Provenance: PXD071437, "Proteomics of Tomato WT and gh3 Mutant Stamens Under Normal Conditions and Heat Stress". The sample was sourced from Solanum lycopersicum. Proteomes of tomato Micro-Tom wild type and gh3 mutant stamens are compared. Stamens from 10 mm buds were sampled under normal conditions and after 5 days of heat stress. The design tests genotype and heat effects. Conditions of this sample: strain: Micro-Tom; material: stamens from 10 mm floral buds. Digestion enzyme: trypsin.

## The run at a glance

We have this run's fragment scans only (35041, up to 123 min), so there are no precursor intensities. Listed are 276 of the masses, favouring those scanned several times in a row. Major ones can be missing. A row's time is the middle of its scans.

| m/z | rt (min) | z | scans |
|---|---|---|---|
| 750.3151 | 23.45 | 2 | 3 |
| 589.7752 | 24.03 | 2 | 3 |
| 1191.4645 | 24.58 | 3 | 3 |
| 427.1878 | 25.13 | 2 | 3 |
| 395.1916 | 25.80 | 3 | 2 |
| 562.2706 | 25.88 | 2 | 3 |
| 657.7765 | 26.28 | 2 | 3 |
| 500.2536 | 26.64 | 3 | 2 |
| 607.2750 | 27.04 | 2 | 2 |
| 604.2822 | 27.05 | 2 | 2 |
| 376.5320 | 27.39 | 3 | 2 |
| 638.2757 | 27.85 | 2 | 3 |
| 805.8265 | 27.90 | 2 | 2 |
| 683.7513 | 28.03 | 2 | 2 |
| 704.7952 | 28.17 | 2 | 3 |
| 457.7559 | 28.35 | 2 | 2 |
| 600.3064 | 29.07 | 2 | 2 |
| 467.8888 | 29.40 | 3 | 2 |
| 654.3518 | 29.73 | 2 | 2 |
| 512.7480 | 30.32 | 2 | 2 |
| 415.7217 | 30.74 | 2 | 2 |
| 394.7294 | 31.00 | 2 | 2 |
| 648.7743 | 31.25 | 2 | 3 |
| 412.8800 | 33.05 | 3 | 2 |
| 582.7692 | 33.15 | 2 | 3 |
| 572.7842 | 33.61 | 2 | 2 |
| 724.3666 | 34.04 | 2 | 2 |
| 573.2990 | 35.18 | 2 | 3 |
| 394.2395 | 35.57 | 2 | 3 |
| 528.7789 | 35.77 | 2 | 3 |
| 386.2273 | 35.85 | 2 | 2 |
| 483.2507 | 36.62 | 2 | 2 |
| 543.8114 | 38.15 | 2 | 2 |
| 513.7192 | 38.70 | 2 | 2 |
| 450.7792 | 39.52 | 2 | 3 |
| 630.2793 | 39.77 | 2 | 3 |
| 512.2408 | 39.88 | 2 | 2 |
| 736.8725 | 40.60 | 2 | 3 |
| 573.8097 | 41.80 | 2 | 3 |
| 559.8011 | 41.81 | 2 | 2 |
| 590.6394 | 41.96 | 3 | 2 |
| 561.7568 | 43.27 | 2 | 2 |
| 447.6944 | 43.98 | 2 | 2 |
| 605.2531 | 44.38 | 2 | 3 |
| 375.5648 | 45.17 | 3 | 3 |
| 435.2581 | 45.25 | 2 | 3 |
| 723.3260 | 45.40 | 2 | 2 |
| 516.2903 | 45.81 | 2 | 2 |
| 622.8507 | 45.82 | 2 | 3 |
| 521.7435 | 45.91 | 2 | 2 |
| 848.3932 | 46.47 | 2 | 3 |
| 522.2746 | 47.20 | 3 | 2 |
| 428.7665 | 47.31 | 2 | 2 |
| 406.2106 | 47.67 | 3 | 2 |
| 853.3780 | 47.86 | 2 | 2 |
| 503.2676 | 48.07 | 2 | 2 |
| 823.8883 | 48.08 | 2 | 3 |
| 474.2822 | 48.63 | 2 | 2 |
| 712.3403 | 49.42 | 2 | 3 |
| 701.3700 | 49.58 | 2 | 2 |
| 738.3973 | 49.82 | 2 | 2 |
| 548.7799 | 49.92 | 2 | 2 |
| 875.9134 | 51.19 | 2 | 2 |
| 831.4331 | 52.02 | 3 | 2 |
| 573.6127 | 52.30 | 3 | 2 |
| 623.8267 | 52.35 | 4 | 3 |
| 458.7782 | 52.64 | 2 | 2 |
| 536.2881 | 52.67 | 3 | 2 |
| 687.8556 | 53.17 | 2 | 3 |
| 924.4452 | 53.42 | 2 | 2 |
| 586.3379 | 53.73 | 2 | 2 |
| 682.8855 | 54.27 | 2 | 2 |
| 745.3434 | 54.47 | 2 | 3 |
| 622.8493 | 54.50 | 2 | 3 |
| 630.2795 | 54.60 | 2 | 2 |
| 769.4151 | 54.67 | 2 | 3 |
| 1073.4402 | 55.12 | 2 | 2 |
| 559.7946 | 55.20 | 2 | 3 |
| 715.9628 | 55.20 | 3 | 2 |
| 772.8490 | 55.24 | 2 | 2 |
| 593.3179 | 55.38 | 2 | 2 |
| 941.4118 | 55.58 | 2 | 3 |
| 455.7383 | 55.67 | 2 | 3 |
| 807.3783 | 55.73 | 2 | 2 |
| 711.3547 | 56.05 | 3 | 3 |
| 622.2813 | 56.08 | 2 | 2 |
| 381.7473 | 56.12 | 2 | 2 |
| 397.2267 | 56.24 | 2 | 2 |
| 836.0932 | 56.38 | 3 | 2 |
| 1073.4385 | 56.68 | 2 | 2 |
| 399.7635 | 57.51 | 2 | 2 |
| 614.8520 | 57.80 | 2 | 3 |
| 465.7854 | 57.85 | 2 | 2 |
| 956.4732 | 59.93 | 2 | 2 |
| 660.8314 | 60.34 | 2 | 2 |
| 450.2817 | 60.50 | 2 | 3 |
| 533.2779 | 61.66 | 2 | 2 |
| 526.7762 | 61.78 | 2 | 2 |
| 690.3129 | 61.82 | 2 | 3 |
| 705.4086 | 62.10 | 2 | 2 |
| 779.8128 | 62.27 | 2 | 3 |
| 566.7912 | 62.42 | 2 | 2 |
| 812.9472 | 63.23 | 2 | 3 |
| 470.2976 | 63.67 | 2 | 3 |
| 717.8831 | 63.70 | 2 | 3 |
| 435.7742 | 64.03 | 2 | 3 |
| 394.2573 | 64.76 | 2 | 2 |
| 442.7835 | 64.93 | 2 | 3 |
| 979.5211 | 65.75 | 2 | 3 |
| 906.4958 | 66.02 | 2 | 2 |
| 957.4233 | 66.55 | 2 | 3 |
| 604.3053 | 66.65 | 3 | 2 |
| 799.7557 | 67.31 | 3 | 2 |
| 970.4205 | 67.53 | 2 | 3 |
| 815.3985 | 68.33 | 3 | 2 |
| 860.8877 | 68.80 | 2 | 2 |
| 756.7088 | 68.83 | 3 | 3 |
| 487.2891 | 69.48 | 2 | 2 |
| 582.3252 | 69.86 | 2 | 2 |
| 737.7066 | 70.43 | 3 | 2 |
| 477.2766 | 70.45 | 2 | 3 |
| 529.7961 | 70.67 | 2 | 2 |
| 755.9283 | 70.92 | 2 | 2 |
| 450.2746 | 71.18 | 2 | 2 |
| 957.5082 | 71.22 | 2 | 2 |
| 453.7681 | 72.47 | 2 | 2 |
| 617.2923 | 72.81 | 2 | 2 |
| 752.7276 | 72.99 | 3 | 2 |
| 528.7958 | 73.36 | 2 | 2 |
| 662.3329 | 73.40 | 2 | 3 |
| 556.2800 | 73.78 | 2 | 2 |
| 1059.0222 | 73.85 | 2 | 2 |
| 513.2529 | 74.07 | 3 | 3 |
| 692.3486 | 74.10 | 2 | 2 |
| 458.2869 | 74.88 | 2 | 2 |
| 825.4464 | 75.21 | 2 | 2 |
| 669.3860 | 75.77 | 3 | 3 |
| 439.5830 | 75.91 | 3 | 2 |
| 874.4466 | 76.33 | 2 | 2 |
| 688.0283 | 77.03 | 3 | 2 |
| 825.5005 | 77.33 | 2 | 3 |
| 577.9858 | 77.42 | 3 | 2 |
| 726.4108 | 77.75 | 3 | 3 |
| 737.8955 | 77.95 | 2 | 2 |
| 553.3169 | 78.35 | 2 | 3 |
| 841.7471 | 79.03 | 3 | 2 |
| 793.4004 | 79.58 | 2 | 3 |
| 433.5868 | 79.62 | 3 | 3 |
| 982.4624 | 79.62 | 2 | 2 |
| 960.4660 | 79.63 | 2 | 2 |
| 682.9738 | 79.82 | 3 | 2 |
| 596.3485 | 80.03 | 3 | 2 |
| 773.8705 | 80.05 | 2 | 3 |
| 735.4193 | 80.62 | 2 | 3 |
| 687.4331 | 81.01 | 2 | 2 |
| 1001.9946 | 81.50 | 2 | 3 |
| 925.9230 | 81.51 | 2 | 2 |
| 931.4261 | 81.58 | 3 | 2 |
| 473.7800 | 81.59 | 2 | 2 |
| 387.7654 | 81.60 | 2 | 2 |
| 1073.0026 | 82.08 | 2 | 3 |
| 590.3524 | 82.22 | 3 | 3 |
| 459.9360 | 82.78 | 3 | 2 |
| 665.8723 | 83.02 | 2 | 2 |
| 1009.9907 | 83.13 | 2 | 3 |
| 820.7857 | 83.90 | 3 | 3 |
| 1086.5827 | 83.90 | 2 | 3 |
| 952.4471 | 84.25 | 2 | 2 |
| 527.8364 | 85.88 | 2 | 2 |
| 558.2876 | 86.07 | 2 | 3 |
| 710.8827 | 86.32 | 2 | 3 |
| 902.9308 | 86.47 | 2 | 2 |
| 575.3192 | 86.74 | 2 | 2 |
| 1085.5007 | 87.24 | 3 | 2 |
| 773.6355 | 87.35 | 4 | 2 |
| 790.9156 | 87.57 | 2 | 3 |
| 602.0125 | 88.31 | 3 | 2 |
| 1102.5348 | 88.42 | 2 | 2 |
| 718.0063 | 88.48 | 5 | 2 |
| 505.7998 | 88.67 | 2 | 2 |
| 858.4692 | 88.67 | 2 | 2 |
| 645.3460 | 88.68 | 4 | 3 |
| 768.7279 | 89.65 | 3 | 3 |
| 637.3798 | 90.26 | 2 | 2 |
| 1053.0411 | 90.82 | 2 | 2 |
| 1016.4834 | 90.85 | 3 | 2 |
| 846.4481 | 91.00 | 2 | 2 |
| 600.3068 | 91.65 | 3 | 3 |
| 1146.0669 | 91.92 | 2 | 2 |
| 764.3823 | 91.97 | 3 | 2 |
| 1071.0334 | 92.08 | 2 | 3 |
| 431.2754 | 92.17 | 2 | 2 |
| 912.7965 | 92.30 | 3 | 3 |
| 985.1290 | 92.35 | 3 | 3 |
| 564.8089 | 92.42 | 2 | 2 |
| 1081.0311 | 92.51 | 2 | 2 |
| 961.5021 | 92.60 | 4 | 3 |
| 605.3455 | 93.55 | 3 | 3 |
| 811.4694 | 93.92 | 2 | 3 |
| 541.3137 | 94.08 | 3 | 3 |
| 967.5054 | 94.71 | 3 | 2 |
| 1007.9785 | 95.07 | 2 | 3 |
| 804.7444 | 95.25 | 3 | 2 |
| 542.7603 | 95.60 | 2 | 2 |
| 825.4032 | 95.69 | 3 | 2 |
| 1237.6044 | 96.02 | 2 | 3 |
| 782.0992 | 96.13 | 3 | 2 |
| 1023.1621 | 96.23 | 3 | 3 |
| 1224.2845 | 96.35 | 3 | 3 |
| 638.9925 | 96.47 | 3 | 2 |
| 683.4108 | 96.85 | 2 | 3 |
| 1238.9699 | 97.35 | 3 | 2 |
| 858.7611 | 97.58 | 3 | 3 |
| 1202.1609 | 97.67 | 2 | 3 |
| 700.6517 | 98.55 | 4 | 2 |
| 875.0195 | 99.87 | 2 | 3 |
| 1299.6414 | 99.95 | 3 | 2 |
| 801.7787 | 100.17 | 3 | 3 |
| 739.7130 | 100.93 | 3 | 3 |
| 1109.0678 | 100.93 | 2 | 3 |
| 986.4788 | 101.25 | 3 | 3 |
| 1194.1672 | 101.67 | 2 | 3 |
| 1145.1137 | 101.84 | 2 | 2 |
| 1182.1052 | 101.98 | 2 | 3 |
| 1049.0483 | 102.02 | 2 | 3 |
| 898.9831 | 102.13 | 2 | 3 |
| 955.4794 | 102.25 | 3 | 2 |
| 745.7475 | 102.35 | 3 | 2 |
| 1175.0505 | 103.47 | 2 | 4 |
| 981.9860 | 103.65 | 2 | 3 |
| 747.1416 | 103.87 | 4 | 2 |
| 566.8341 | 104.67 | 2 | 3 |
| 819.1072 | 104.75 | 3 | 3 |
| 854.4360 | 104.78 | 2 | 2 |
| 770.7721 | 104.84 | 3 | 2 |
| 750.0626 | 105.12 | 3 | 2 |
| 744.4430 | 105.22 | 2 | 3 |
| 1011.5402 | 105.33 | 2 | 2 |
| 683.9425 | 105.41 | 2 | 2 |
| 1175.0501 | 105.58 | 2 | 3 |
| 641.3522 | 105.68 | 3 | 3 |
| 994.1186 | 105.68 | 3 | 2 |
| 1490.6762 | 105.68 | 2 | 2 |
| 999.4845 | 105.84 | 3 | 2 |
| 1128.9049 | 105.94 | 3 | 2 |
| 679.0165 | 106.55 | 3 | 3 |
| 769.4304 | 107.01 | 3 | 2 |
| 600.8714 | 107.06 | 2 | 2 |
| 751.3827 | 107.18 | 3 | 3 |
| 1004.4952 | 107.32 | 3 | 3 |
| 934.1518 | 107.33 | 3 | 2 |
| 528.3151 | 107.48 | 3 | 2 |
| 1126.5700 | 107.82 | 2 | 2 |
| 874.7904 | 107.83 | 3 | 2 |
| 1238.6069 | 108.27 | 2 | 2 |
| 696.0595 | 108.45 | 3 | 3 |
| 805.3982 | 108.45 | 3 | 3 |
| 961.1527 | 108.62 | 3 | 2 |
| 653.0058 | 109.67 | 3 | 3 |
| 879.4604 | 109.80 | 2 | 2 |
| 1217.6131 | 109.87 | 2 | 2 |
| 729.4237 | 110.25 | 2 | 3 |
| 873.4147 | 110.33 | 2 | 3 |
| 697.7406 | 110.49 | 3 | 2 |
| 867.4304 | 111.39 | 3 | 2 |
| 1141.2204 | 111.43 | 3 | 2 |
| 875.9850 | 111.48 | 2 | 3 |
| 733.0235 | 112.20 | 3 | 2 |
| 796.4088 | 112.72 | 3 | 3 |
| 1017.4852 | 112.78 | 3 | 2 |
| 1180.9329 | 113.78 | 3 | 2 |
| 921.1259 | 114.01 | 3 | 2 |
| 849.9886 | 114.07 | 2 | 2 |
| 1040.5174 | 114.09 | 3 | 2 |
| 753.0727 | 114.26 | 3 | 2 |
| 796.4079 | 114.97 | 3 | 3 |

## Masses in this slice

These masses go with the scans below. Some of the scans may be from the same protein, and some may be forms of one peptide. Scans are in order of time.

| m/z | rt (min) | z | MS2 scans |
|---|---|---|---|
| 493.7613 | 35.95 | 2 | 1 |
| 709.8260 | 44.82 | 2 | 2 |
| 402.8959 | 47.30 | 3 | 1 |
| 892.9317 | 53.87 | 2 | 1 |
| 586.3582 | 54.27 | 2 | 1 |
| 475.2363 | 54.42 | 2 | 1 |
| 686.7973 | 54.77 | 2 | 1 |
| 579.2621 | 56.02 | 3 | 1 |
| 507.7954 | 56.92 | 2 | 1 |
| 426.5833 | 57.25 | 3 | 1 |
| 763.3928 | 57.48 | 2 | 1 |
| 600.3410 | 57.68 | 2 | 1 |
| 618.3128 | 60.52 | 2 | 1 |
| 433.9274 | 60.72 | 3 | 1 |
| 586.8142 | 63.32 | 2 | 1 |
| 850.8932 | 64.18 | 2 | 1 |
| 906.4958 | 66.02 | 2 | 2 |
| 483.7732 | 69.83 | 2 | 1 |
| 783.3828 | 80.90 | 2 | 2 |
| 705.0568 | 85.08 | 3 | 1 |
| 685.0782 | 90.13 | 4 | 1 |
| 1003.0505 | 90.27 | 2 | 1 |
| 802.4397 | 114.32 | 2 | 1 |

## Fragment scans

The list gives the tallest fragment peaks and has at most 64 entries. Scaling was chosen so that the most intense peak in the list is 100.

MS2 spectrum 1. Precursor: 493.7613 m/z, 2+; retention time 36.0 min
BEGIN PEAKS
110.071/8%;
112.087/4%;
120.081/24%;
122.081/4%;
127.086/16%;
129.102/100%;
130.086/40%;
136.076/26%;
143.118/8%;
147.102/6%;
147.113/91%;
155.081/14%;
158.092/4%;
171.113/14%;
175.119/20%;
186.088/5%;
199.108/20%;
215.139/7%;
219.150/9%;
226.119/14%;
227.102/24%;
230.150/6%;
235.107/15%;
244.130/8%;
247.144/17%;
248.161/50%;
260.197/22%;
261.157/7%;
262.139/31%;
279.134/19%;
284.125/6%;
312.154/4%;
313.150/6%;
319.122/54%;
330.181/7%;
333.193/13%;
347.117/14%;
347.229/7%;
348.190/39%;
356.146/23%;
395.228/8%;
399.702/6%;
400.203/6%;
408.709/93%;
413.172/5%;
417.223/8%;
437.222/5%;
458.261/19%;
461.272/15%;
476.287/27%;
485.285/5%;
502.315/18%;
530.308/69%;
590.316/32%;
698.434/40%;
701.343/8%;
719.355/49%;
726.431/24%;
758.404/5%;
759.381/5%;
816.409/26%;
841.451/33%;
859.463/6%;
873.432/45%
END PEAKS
Sequence: LGPEEISNK - confident, 99%
Source protein: 2,4-dienoyl-CoA reductase [(3E)-enoyl-CoA-producing] (A0A3Q7ID82)
Fragment annotation:
147.11  y(1)
261.16  y(2)
348.19  y(3)
461.27  y(4)
590.32  y(5)
719.36  y(6)
816.41  y(7)
408.71  y(7)++
873.43  y(8)
437.22  y(8)++
171.11  b(2)
129.10  y(1)-H2O
130.09  y(1)-NH3
244.13  y(2)-NH3
330.18  y(3)-H2O
701.34  y(6)-H2O
399.70  y(7)-H2O++
143.12  a(2)
284.13  internal GPE
356.15  internal PEE

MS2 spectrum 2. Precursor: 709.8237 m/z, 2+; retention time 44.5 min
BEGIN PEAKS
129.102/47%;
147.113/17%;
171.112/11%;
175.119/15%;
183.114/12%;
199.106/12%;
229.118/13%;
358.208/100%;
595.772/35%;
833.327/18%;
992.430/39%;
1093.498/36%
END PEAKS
Sequence: IDPTNEEFDPNK - probable, 90%
Source protein: GrpE protein homolog (LOC101265457, A0A3Q7HFK7)
Fragment annotation:
147.11  y(1)
358.21  y(3)
992.43  y(8)
1093.50  y(9)
595.77  y(10)++
229.12  b(2)
129.10  y(1)-H2O
171.11  internal PT-CO
199.11  internal PT

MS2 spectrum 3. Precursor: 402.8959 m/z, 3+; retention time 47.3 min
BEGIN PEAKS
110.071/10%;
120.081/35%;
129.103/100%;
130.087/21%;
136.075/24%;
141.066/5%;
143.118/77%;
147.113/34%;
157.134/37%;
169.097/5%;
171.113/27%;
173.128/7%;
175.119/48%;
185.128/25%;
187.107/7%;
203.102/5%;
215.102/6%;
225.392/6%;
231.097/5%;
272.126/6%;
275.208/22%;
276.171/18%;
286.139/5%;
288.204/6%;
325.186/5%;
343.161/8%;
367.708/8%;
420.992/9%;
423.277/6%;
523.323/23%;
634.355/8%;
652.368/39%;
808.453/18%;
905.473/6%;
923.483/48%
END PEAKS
Sequence: IAVDGVETFKK - confident, 99%
Source protein: Signal recognition particle subunit SRP54 1 (P49971)
Fragment annotation:
147.11  y(1)
275.21  y(2)
523.32  y(4)
652.37  y(5)
808.45  y(7)
923.48  y(8)
185.13  b(2)
129.10  y(1)-H2O
130.09  y(1)-NH3
634.36  y(5)-H2O
367.71  y(6)-NH3++
905.47  y(8)-H2O
157.13  a(2)
143.12  internal AV-CO
171.11  internal AV
187.11  internal VD-CO
203.10  internal ET-CO
215.10  internal VD
231.10  internal ET
272.13  internal VDG
276.17  internal FK
286.14  internal AVD
343.16  internal AVDG
120.08  imm(F)

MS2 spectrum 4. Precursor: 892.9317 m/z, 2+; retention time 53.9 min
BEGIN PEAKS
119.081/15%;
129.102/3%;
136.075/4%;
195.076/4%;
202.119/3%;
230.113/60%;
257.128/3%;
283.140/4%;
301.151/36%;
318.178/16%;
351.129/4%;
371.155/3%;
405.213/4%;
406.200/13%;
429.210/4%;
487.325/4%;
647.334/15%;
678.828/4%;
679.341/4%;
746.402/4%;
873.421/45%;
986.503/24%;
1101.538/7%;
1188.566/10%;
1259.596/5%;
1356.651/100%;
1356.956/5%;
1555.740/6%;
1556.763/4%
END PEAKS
Sequence: TQAQPASDLPEGTQWR - confident, 99%
Source protein: ATP-dependent zinc metalloprotease FTSH, chloroplastic (LOC100037730, A0A3Q7H3V2)
Fragment annotation:
647.33  y(5)
873.42  y(7)
986.50  y(8)
1101.54  y(9)
1188.57  y(10)
1259.60  y(11)
1356.65  y(12)
678.83  y(12)++
1555.74  y(14)
230.11  b(2)
301.15  b(3)
429.21  b(4)
283.14  b(3)-H2O
202.12  a(2)
371.16  internal PASD

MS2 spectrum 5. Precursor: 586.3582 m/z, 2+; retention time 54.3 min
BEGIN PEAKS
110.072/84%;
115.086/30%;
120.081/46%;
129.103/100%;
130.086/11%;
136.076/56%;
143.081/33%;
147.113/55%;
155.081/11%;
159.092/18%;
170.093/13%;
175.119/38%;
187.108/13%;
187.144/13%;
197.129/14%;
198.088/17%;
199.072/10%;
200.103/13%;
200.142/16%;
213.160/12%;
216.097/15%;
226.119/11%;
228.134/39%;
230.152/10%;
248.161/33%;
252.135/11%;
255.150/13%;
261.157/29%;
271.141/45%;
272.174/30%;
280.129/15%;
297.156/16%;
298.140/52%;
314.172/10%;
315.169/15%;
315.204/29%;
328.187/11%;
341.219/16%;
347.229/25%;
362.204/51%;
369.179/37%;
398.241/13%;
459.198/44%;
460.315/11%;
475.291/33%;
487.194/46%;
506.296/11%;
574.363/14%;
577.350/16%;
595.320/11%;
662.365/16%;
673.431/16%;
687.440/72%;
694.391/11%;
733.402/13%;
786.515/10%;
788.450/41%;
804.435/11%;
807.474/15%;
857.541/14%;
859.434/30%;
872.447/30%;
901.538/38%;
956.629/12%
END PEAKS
Sequence: QSVAVGAVIVTK - confident, 99%
Source protein: Signal recognition particle subunit SRP54 1 (P49971)
Fragment annotation:
147.11  y(1)
248.16  y(2)
347.23  y(3)
460.32  y(4)
687.44  y(7)
786.52  y(8)
857.54  y(9)
956.63  y(10)
216.10  b(2)
315.17  b(3)
129.10  y(1)-H2O
130.09  y(1)-NH3
230.15  y(2)-H2O
198.09  b(2)-H2O
199.07  b(2)-NH3
297.16  b(3)-H2O
298.14  b(3)-NH3
369.18  b(4)-NH3
595.32  b(7)-H2O
694.39  b(8)-H2O
807.47  b(9)-H2O
577.35  precursor-H2O++
228.13  internal AVG
341.22  internal GAVI
Probable second peptide in the scan: AAQLDVVITNK/2 at m/z 586.34, with b(2) 143.08, y(2) 261.16, b(3) 271.14, y(3) 362.20, y(4) 475.29, y(7) 788.45, y(8) 901.54

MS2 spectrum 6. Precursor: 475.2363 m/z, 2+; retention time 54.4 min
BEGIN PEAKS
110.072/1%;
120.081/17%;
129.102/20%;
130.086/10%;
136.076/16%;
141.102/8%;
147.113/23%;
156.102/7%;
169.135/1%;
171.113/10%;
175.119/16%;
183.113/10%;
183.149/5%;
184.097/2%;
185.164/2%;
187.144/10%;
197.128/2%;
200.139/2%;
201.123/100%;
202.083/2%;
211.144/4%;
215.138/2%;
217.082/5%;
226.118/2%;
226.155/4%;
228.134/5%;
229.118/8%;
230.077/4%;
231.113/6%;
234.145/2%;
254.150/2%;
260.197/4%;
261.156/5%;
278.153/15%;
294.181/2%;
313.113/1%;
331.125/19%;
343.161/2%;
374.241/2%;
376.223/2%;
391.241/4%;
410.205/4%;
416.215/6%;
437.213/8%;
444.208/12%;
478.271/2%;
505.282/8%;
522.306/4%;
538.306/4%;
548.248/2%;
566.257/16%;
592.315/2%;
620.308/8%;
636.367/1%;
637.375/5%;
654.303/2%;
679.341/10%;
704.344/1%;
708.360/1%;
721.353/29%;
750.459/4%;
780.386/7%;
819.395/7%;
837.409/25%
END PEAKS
Sequence: DLTDNLMK - confident, 99%
Source protein: Actin-51 (Q96483)
Fragment annotation:
147.11  y(1)
278.15  y(2)
391.24  y(3)
505.28  y(4)
620.31  y(5)
721.35  y(6)
229.12  b(2)
129.10  y(1)-H2O
130.09  y(1)-NH3
654.30  b(6)-H2O
201.12  a(2)
313.11  internal TDN-H2O
331.13  internal TDN
343.16  internal DNL
444.21  internal LTDN

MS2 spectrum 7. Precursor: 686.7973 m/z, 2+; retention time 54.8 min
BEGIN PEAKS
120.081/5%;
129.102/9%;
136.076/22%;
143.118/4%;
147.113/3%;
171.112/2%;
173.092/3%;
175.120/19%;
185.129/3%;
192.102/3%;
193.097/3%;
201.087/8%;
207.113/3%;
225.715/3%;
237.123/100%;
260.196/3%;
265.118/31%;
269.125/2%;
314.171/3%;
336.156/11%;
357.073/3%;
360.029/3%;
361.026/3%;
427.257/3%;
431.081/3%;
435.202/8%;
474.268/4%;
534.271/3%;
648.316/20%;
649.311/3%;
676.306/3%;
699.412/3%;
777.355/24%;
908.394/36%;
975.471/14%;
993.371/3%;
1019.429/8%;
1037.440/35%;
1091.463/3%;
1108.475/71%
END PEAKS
Sequence: TYAEMENVMER - confident, 99%
Source protein: GrpE protein homolog (LOC101265457, A0A3Q7HFK7)
Fragment annotation:
175.12  y(1)
435.20  y(3)
534.27  y(4)
648.32  y(5)
777.36  y(6)
908.39  y(7)
1037.44  y(8)
1108.48  y(9)
265.12  b(2)
336.16  b(3)
1019.43  y(8)-H2O
237.12  a(2)
173.09  internal AE-CO
201.09  internal AE
136.08  imm(Y)

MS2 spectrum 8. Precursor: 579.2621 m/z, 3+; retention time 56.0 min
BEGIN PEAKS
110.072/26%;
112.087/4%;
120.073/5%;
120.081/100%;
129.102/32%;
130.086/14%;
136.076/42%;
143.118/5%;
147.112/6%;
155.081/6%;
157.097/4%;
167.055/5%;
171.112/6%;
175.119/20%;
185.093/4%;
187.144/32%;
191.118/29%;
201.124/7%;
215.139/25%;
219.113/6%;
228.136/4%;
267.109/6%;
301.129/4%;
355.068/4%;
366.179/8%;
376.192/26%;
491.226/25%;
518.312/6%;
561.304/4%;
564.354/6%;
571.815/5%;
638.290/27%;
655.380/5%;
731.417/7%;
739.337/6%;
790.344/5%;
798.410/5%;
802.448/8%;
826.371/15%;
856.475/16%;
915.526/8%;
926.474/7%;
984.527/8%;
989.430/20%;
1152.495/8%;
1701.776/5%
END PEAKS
Sequence: AFVEHYYSTFDSNR - confident, 99%
Source protein: NTF2 domain-containing protein (A0A3Q7GHF0)
Fragment annotation:
175.12  y(1)
376.19  y(3)
491.23  y(4)
638.29  y(5)
739.34  y(6)
826.37  y(7)
989.43  y(8)
1152.50  y(9)
219.11  b(2)
191.12  a(2)
267.11  internal EH
301.13  internal HY
366.18  internal VEH
110.07  imm(H)
112.09  imm(R-NH3)
120.08  imm(F)
136.08  imm(Y)

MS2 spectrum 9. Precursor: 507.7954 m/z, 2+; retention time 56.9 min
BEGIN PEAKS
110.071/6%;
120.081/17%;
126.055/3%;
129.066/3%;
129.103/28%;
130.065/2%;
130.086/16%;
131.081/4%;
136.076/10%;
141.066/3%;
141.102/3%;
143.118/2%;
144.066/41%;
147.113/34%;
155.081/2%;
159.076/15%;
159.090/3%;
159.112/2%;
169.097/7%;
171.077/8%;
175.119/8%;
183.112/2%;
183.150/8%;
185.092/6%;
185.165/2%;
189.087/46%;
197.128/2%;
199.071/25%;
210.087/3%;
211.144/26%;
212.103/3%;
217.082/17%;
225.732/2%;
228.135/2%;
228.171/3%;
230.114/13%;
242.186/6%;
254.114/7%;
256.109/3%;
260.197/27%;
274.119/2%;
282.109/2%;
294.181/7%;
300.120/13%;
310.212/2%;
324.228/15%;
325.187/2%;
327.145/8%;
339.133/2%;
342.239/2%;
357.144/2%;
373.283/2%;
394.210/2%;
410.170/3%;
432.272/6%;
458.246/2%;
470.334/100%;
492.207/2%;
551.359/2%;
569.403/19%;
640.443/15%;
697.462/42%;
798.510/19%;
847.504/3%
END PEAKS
Sequence: DTTGAVPLLK - confident, 99%
Source protein: GrpE protein homolog (LOC101265457, A0A3Q7HFK7)
Fragment annotation:
147.11  y(1)
260.20  y(2)
373.28  y(3)
470.33  y(4)
569.40  y(5)
640.44  y(6)
697.46  y(7)
798.51  y(8)
217.08  b(2)
129.10  y(1)-H2O
130.09  y(1)-NH3
242.19  y(2)-H2O
199.07  b(2)-H2O
300.12  b(3)-H2O
357.14  b(4)-H2O
189.09  a(2)
129.07  internal GA
131.08  internal TG-CO
141.07  internal TG-H2O
159.08  internal TG
183.15  internal PL-CO
197.13  internal VP
211.14  internal PL
212.10  internal TGA-H2O
228.14  internal GAV
230.11  internal TGA
310.21  internal VPL
324.23  internal PLL
325.19  internal GAVP

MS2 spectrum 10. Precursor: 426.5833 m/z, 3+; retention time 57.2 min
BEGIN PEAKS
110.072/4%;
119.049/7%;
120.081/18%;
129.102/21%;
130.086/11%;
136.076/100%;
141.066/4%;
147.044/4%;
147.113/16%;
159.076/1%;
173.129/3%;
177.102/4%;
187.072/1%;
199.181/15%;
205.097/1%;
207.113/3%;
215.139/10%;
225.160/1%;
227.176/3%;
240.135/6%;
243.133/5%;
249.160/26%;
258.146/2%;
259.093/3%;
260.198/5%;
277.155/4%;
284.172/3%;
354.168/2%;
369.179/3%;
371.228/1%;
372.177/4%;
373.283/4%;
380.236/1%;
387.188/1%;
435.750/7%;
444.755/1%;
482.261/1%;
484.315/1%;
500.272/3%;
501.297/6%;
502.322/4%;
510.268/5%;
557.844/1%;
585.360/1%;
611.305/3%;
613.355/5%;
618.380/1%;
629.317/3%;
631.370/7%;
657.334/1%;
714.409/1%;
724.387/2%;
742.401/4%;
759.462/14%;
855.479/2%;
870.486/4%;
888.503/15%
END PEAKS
Sequence: YLIEKEELLK - confident, 99%
Source protein: GrpE protein homolog (LOC101265457, A0A3Q7HFK7)
Fragment annotation:
147.11  y(1)
260.20  y(2)
373.28  y(3)
502.32  y(4)
631.37  y(5)
759.46  y(6)
380.24  y(6)++
888.50  y(7)
444.76  y(7)++
501.30  y(8)++
557.84  y(9)++
277.16  b(2)
129.10  y(1)-H2O
130.09  y(1)-NH3
484.32  y(4)-H2O
613.36  y(5)-H2O
371.23  y(6)-H2O++
870.49  y(7)-H2O
435.75  y(7)-H2O++
249.16  a(2)
199.18  internal LI-CO
215.14  internal IE-CO
227.18  internal LI
240.14  internal EK-H2O
243.13  internal IE
258.15  internal EK
259.09  internal EE
354.17  internal EEL-H2O
369.18  internal EKE-H2O
372.18  internal EEL
387.19  internal EKE
500.27  internal IEKE
136.08  imm(Y)

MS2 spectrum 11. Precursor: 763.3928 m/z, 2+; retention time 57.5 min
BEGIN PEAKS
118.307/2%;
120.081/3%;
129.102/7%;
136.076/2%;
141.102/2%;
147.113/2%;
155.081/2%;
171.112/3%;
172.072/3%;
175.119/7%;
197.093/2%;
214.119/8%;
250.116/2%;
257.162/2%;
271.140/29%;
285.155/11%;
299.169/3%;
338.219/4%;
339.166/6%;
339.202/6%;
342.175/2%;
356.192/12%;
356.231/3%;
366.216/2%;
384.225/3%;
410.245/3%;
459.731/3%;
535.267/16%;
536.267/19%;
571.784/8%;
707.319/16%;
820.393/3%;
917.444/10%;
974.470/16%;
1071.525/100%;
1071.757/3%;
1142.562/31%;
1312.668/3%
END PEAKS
Sequence: VNGIAPGPIGDTAGMR - confident, 99%
Source protein: 2,4-dienoyl-CoA reductase [(3E)-enoyl-CoA-producing] (A0A3Q7ID82)
Fragment annotation:
175.12  y(1)
535.27  y(5)
707.32  y(7)
820.39  y(8)
917.44  y(9)
974.47  y(10)
1071.53  y(11)
536.27  y(11)++
1142.56  y(12)
571.78  y(12)++
1312.67  y(14)
214.12  b(2)
271.14  b(3)
384.23  b(4)
197.09  b(2)-NH3
366.22  b(4)-H2O
356.23  a(4)
155.08  internal PG
171.11  internal GI
172.07  internal NG
285.16  internal NGI
339.20  internal GIAP
356.19  internal NGIA

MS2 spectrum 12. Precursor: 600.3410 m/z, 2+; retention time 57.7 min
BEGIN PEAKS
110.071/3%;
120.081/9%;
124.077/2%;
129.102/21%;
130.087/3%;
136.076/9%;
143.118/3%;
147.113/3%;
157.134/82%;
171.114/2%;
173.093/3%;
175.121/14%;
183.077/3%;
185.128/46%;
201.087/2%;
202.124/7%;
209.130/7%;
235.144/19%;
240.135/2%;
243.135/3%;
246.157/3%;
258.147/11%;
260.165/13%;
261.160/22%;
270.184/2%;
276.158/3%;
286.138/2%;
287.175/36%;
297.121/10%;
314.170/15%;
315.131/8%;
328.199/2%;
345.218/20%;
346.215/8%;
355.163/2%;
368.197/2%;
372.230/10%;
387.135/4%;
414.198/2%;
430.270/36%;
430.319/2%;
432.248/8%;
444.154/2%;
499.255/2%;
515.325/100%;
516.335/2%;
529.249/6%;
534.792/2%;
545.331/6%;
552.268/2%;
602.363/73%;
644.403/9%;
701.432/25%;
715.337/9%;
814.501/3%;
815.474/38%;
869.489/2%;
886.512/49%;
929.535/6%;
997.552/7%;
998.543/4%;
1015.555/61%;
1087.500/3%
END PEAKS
Sequence: ELAALGDRLNK - possible, 60% / other - possible, 40%
Source protein: protein-serine/threonine phosphatase (A0A3Q7HH63), if the peptide is right
Fragment annotation:
147.11  y(1)
815.47  y(7)
886.51  y(8)
243.14  b(2)
314.17  b(3)
129.10  y(1)-H2O
130.09  y(1)-NH3
869.49  y(8)-NH3

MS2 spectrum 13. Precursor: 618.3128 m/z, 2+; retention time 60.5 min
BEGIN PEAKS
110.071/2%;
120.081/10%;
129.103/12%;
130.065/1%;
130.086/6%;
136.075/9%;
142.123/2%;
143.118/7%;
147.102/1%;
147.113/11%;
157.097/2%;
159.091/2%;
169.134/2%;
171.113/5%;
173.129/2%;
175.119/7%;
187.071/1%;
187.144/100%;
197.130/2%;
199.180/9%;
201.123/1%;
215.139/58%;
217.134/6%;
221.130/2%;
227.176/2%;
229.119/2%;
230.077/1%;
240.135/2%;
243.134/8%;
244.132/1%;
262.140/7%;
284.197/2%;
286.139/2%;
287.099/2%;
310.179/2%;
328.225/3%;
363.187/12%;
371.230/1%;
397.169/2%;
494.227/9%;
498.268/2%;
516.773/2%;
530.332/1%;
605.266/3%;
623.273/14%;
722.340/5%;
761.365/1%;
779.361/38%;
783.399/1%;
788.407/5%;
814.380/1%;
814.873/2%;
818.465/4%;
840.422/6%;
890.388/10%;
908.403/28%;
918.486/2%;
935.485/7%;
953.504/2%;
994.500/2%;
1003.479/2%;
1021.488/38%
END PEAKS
Sequence: TLLEGVEMTDK - confident, 99%
Source protein: GrpE protein homolog (LOC101265457, A0A3Q7HFK7)
Fragment annotation:
147.11  y(1)
262.14  y(2)
363.19  y(3)
494.23  y(4)
623.27  y(5)
722.34  y(6)
779.36  y(7)
908.40  y(8)
1021.49  y(9)
215.14  b(2)
328.23  b(3)
129.10  y(1)-H2O
130.09  y(1)-NH3
244.13  y(2)-H2O
605.27  y(5)-H2O
890.39  y(8)-H2O
1003.48  y(9)-H2O
197.13  b(2)-H2O
187.14  a(2)
157.10  internal GV
187.07  internal EG
199.18  internal LL-CO
201.12  internal VE-CO
227.18  internal LL
229.12  internal VE
243.13  internal LE
286.14  internal EGV

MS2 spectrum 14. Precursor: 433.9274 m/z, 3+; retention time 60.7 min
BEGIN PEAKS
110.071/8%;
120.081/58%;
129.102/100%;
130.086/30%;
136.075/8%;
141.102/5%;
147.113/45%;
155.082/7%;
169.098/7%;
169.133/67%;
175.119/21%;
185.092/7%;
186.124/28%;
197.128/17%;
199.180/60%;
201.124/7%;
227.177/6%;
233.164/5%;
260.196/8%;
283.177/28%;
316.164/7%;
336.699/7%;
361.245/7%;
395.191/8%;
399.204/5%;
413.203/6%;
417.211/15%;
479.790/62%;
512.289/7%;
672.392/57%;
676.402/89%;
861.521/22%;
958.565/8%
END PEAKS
Sequence: ILDPGKPAFTLK - confident, 99%
Source protein: Signal recognition particle subunit SRP54 1 (P49971)
Fragment annotation:
147.11  y(1)
260.20  y(2)
361.25  y(3)
676.40  y(6)
861.52  y(8)
958.57  y(9)
479.79  y(9)++
227.18  b(2)
129.10  y(1)-H2O
130.09  y(1)-NH3
199.18  a(2)
141.10  internal PA-CO
155.08  internal PG
169.10  internal PA
186.12  internal GK
283.18  internal PGK
316.16  internal PAF
417.21  internal PAFT
120.08  imm(F)

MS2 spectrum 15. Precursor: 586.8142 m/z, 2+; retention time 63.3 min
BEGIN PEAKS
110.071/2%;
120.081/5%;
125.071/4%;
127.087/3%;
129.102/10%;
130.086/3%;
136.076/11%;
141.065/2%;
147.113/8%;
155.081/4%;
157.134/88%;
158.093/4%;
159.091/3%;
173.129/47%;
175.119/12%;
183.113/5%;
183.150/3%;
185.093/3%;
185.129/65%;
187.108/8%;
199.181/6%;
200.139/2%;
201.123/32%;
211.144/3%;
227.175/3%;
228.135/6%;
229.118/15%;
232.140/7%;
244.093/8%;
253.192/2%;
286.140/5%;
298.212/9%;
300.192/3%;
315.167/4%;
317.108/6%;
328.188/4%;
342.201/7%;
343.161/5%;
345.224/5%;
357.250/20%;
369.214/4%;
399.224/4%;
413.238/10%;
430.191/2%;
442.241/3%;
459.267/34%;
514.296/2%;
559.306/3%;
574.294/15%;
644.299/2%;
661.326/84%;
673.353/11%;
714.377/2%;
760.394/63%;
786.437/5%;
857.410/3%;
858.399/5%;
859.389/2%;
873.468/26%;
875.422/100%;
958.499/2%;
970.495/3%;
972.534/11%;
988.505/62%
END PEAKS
Sequence: ALLDVSDNLGR - probable, 90%
Source protein: GrpE protein homolog (LOC101265457, A0A3Q7HFK7)
Fragment annotation:
175.12  y(1)
232.14  y(2)
345.22  y(3)
459.27  y(4)
574.29  y(5)
661.33  y(6)
760.39  y(7)
875.42  y(8)
988.51  y(9)
185.13  b(2)
298.21  b(3)
413.24  b(4)
158.09  y(1)-NH3
442.24  y(4)-NH3
644.30  y(6)-NH3
857.41  y(8)-H2O
858.40  y(8)-NH3
970.50  y(9)-H2O
157.13  a(2)
187.11  internal VS
199.18  internal LL-CO
200.14  internal NL-CO
201.12  internal LD-CO
227.18  internal LL
228.14  internal NL
229.12  internal LD
317.11  internal SDN
328.19  internal LDV
342.20  internal LLD
343.16  internal DNL
430.19  internal SDNL

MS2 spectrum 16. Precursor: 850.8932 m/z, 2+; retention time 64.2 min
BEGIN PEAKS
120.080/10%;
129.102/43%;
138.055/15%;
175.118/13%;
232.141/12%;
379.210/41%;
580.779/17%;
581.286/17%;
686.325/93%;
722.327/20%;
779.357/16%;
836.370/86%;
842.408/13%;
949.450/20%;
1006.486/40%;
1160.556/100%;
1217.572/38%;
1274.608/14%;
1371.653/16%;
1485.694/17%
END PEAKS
Sequence: SQGGPGGPGGLGGPMDFGR - confident, 99%
Source protein: ATP-dependent zinc metalloprotease FTSH, chloroplastic (LOC100037730, A0A3Q7H3V2)
Fragment annotation:
175.12  y(1)
232.14  y(2)
379.21  y(3)
722.33  y(6)
779.36  y(7)
836.37  y(8)
949.45  y(9)
1006.49  y(10)
1160.56  y(12)
580.78  y(12)++
1217.57  y(13)
1274.61  y(14)
1371.65  y(15)
686.33  y(15)++
1485.69  y(17)
120.08  imm(F)
581.29  y(12)++ isotope

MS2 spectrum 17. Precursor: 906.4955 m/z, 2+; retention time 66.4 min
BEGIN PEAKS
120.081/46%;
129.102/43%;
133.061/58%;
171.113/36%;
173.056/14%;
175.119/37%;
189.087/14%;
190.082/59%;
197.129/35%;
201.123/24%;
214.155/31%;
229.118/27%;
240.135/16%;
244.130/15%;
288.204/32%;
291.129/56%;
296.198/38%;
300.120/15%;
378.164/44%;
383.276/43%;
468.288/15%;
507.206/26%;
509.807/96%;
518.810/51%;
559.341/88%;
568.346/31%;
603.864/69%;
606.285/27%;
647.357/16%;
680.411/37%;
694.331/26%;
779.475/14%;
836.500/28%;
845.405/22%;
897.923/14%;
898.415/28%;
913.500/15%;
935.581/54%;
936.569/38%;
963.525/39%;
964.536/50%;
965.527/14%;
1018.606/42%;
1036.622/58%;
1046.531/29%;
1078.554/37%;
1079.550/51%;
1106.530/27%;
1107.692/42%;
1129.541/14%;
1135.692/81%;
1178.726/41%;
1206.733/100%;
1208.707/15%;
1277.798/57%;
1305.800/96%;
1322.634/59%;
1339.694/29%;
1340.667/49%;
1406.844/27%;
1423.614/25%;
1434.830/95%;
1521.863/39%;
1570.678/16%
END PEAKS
Sequence: IIRPAEVGVTVAVESTGN - confident, 99%
Source protein: GrpE protein homolog (LOC101265457, A0A3Q7HFK7)
Fragment annotation:
133.06  y(1)
190.08  y(2)
291.13  y(3)
378.16  y(4)
507.21  y(5)
606.29  y(6)
383.28  b(3)
680.41  b(6)
779.48  b(7)
836.50  b(8)
935.58  b(9)
468.29  b(9)++
1036.62  b(10)
518.81  b(10)++
1135.69  b(11)
568.35  b(11)++
1206.73  b(12)
603.86  b(12)++
1305.80  b(13)
1434.83  b(14)
1521.86  b(15)
173.06  y(2)-NH3
1018.61  b(10)-H2O
509.81  b(10)-H2O++
559.34  b(11)-H2O++
1107.69  a(11)
1178.73  a(12)
1277.80  a(13)
1406.84  a(14)
171.11  internal VA
189.09  internal ST
201.12  internal VT
229.12  internal EV

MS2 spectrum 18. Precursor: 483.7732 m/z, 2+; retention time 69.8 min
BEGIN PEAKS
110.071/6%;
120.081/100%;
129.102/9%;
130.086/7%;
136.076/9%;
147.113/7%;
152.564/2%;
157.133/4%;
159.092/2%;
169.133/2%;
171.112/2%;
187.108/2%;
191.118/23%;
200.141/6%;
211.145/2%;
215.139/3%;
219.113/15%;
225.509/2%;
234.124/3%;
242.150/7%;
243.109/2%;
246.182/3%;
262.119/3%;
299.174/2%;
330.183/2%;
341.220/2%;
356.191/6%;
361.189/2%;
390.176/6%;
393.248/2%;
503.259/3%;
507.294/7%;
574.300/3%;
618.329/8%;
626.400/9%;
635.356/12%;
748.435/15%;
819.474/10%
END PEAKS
Sequence: FAIQNFVK - confident, 99%
Source protein: GrpE protein homolog (LOC101265457, A0A3Q7HFK7)
Fragment annotation:
147.11  y(1)
246.18  y(2)
393.25  y(3)
507.29  y(4)
635.36  y(5)
748.44  y(6)
819.47  y(7)
219.11  b(2)
574.30  b(5)
129.10  y(1)-H2O
130.09  y(1)-NH3
618.33  y(5)-NH3
191.12  a(2)
234.12  internal NF-CO
242.15  internal IQ
243.11  internal QN
262.12  internal NF
356.19  internal IQN
361.19  internal NFV
390.18  internal QNF
503.26  internal IQNF
120.08  imm(F)

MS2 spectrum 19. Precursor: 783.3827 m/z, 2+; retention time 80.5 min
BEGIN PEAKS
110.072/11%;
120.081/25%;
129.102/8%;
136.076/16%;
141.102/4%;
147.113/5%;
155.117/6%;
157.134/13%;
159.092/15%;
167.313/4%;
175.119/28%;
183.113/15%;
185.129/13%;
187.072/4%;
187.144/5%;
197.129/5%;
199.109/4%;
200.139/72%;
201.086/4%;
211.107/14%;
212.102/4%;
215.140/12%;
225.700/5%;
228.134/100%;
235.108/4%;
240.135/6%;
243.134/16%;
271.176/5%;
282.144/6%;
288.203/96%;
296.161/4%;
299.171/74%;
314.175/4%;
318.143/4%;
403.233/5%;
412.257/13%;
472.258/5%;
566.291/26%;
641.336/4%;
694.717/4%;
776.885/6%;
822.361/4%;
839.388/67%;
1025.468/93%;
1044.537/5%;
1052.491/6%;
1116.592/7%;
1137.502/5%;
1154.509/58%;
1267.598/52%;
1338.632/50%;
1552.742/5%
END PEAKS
Sequence: NLALEWGTDYDIR - confident, 99%
Source protein: 2,4-dienoyl-CoA reductase [(3E)-enoyl-CoA-producing] (A0A3Q7ID82)
Fragment annotation:
175.12  y(1)
288.20  y(2)
403.23  y(3)
566.29  y(4)
839.39  y(7)
1025.47  y(8)
1154.51  y(9)
1267.60  y(10)
1338.63  y(11)
228.13  b(2)
299.17  b(3)
412.26  b(4)
822.36  y(7)-NH3
211.11  b(2)-NH3
282.14  b(3)-NH3
200.14  a(2)
271.18  a(3)
157.13  internal LA-CO
185.13  internal LA
215.14  internal LE-CO
243.13  internal LE
136.08  imm(Y)
159.09  imm(W)

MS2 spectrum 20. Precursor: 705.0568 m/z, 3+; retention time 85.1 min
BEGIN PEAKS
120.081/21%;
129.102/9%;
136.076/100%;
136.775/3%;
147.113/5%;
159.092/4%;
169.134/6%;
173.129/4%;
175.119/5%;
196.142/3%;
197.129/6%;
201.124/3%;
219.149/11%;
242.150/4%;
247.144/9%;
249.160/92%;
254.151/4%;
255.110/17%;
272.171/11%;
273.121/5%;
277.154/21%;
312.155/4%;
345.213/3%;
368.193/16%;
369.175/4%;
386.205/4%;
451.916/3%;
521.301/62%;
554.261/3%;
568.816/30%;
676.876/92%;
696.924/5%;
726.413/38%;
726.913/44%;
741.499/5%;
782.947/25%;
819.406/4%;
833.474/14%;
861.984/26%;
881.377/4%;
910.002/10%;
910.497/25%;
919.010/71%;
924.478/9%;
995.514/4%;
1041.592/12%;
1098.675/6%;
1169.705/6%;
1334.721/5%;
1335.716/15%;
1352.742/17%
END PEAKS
Sequence: YINGTIVPVDGGLWLSRPR - confident, 99%
Source protein: 2,4-dienoyl-CoA reductase [(3E)-enoyl-CoA-producing] (A0A3Q7ID82)
Fragment annotation:
175.12  y(1)
272.17  y(2)
1041.59  y(9)
521.30  y(9)++
1352.74  y(12)
676.88  y(12)++
726.41  y(13)++
782.95  y(14)++
833.47  y(15)++
861.98  y(16)++
919.01  y(17)++
277.15  b(2)
1334.72  y(12)-H2O
1335.72  y(12)-NH3
910.00  y(17)-H2O++
910.50  y(17)-NH3++
249.16  a(2)
169.13  internal VP-CO
173.13  internal LS-CO
197.13  internal VP
201.12  internal LS
255.11  internal NGT-H2O
273.12  internal NGT
312.16  internal PVD
369.18  internal PVDG
386.21  internal INGT
136.08  imm(Y)
159.09  imm(W)
726.91  y(13)++ isotope

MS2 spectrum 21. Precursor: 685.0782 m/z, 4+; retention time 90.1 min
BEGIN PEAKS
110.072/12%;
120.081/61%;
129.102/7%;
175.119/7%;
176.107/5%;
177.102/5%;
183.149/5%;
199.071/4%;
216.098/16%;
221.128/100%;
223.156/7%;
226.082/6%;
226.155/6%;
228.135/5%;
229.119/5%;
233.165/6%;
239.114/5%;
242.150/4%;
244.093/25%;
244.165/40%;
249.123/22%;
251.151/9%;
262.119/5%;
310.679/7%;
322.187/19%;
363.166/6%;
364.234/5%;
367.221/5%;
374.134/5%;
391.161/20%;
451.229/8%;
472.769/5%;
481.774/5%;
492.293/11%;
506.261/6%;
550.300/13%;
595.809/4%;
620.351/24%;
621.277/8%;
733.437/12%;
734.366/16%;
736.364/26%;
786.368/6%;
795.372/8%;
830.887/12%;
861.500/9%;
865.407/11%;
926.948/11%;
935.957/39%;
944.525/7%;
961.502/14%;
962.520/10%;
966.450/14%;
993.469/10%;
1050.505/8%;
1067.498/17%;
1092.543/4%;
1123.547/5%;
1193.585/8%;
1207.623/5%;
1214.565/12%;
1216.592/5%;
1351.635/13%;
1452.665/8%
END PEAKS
Sequence: no reliable match
Seems to contain ions of: HILQQLQTMNIIDFDPK/3 at m/z 685.36, with y(2) 244.17, b(2) 251.15, b(3) 364.23, b(4) 492.29, y(4) 506.26, b(5) 620.35, b(6) 733.44, b(7) 861.50, y(8) 961.50, y(9) 1092.54, y(10) 1193.59, b(10) 1207.62

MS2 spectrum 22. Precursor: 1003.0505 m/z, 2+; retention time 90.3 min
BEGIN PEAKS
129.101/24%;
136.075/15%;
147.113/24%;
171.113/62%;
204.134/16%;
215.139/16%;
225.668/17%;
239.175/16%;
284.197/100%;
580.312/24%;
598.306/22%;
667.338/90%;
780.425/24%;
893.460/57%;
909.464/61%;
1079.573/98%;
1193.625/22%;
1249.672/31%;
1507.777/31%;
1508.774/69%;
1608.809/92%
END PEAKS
Sequence: VALLTGGGSGIGLEISTQFGK - confident, 99%
Source protein: 2,4-dienoyl-CoA reductase [(3E)-enoyl-CoA-producing] (A0A3Q7ID82)
Fragment annotation:
147.11  y(1)
204.13  y(2)
580.31  y(5)
667.34  y(6)
780.43  y(7)
909.46  y(8)
1079.57  y(10)
1249.67  y(12)
1507.78  y(16)
1608.81  y(17)
171.11  b(2)
284.20  b(3)
129.10  y(1)-H2O
215.14  internal LT

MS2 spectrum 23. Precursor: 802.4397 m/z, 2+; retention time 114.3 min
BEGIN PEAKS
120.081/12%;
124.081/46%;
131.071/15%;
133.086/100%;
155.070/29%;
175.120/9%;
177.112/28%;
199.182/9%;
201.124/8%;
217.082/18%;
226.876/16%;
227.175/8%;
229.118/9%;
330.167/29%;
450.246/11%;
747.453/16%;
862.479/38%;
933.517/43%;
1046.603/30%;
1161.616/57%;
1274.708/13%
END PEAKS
Sequence: TDIIDLADAILGAFR - confident, 99%
Source protein: E3 ubiquitin-protein ligase listerin (A0A3Q7I1H7)
Fragment annotation:
175.12  y(1)
450.25  y(4)
747.45  y(7)
862.48  y(8)
933.52  y(9)
1046.60  y(10)
1161.62  y(11)
1274.71  y(12)
217.08  b(2)
330.17  b(3)
199.18  internal II-CO
201.12  internal DI-CO
227.18  internal II
229.12  internal DI
120.08  imm(F)

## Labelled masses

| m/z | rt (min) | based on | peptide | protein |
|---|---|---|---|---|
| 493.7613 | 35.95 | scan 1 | LGPEEISNK | 2,4-dienoyl-CoA reductase [(3E)-enoyl-CoA-producing] (A0A3Q7ID82) |
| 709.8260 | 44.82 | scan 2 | IDPTNEEFDPNK | GrpE protein homolog (A0A3Q7HFK7) |
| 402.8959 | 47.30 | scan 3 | IAVDGVETFKK | Signal recognition particle subunit SRP54 1 (P49971) |
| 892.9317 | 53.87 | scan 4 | TQAQPASDLPEGTQWR | ATP-dependent zinc metalloprotease FTSH, chloroplastic (A0A3Q7H3V2) |
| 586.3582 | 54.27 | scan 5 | QSVAVGAVIVTK | Signal recognition particle subunit SRP54 1 (P49971) |
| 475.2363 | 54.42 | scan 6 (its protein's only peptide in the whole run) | DLTDNLMK | Actin-51 (Q96483) (rests on one peptide) |
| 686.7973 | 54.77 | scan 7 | TYAEMENVMER | GrpE protein homolog (A0A3Q7HFK7) |
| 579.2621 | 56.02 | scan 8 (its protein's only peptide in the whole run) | AFVEHYYSTFDSNR | NTF2 domain-containing protein (A0A3Q7GHF0) (rests on one peptide) |
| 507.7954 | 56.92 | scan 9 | DTTGAVPLLK | GrpE protein homolog (A0A3Q7HFK7) |
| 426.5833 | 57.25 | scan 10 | YLIEKEELLK | GrpE protein homolog (A0A3Q7HFK7) |
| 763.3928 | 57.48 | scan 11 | VNGIAPGPIGDTAGMR | 2,4-dienoyl-CoA reductase [(3E)-enoyl-CoA-producing] (A0A3Q7ID82) |
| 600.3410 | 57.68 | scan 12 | ELAALGDRLNK (uncertain) | protein-serine/threonine phosphatase (A0A3Q7HH63), if the peptide is right |
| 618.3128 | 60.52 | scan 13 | TLLEGVEMTDK | GrpE protein homolog (A0A3Q7HFK7) |
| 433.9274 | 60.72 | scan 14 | ILDPGKPAFTLK | Signal recognition particle subunit SRP54 1 (P49971) |
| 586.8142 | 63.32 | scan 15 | ALLDVSDNLGR | GrpE protein homolog (A0A3Q7HFK7) |
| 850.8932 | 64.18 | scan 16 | SQGGPGGPGGLGGPMDFGR | ATP-dependent zinc metalloprotease FTSH, chloroplastic (A0A3Q7H3V2) |
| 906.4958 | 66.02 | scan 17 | IIRPAEVGVTVAVESTGN | GrpE protein homolog (A0A3Q7HFK7) |
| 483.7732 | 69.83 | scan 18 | FAIQNFVK | GrpE protein homolog (A0A3Q7HFK7) |
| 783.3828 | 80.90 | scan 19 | NLALEWGTDYDIR | 2,4-dienoyl-CoA reductase [(3E)-enoyl-CoA-producing] (A0A3Q7ID82) |
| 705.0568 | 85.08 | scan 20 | YINGTIVPVDGGLWLSRPR | 2,4-dienoyl-CoA reductase [(3E)-enoyl-CoA-producing] (A0A3Q7ID82) |
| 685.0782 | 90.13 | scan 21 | unlabelled | - |
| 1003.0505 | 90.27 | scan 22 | VALLTGGGSGIGLEISTQFGK | 2,4-dienoyl-CoA reductase [(3E)-enoyl-CoA-producing] (A0A3Q7ID82) |
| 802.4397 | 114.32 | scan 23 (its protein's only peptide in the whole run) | TDIIDLADAILGAFR | E3 ubiquitin-protein ligase listerin (A0A3Q7I1H7) (rests on one peptide) |

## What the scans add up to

- Scans 1, 11, 19, 20 and 22: 5 peptides of 2,4-dienoyl-CoA reductase [(3E)-enoyl-CoA-producing] (A0A3Q7ID82). These scans cover residues 16-36, 183-211, 213-221 and 323-341 of its 371 residues.
- Scans 2, 7, 9, 10, 13, 15, 17 and 18: 8 peptides of GrpE protein homolog (LOC101265457, A0A3Q7HFK7). These scans cover residues 125-134, 150-160, 171-189, 206-226, 240-251 and 282-299 of its 299 residues.
- Scans 3, 5 and 14: 3 peptides of Signal recognition particle subunit SRP54 1 (P49971). These scans cover residues 86-97, 172-182 and 239-250 of its 496 residues.
- Scans 4 and 16: 2 peptides of ATP-dependent zinc metalloprotease FTSH, chloroplastic (LOC100037730, A0A3Q7H3V2). These scans cover residues 114-129 and 220-238 of its 708 residues.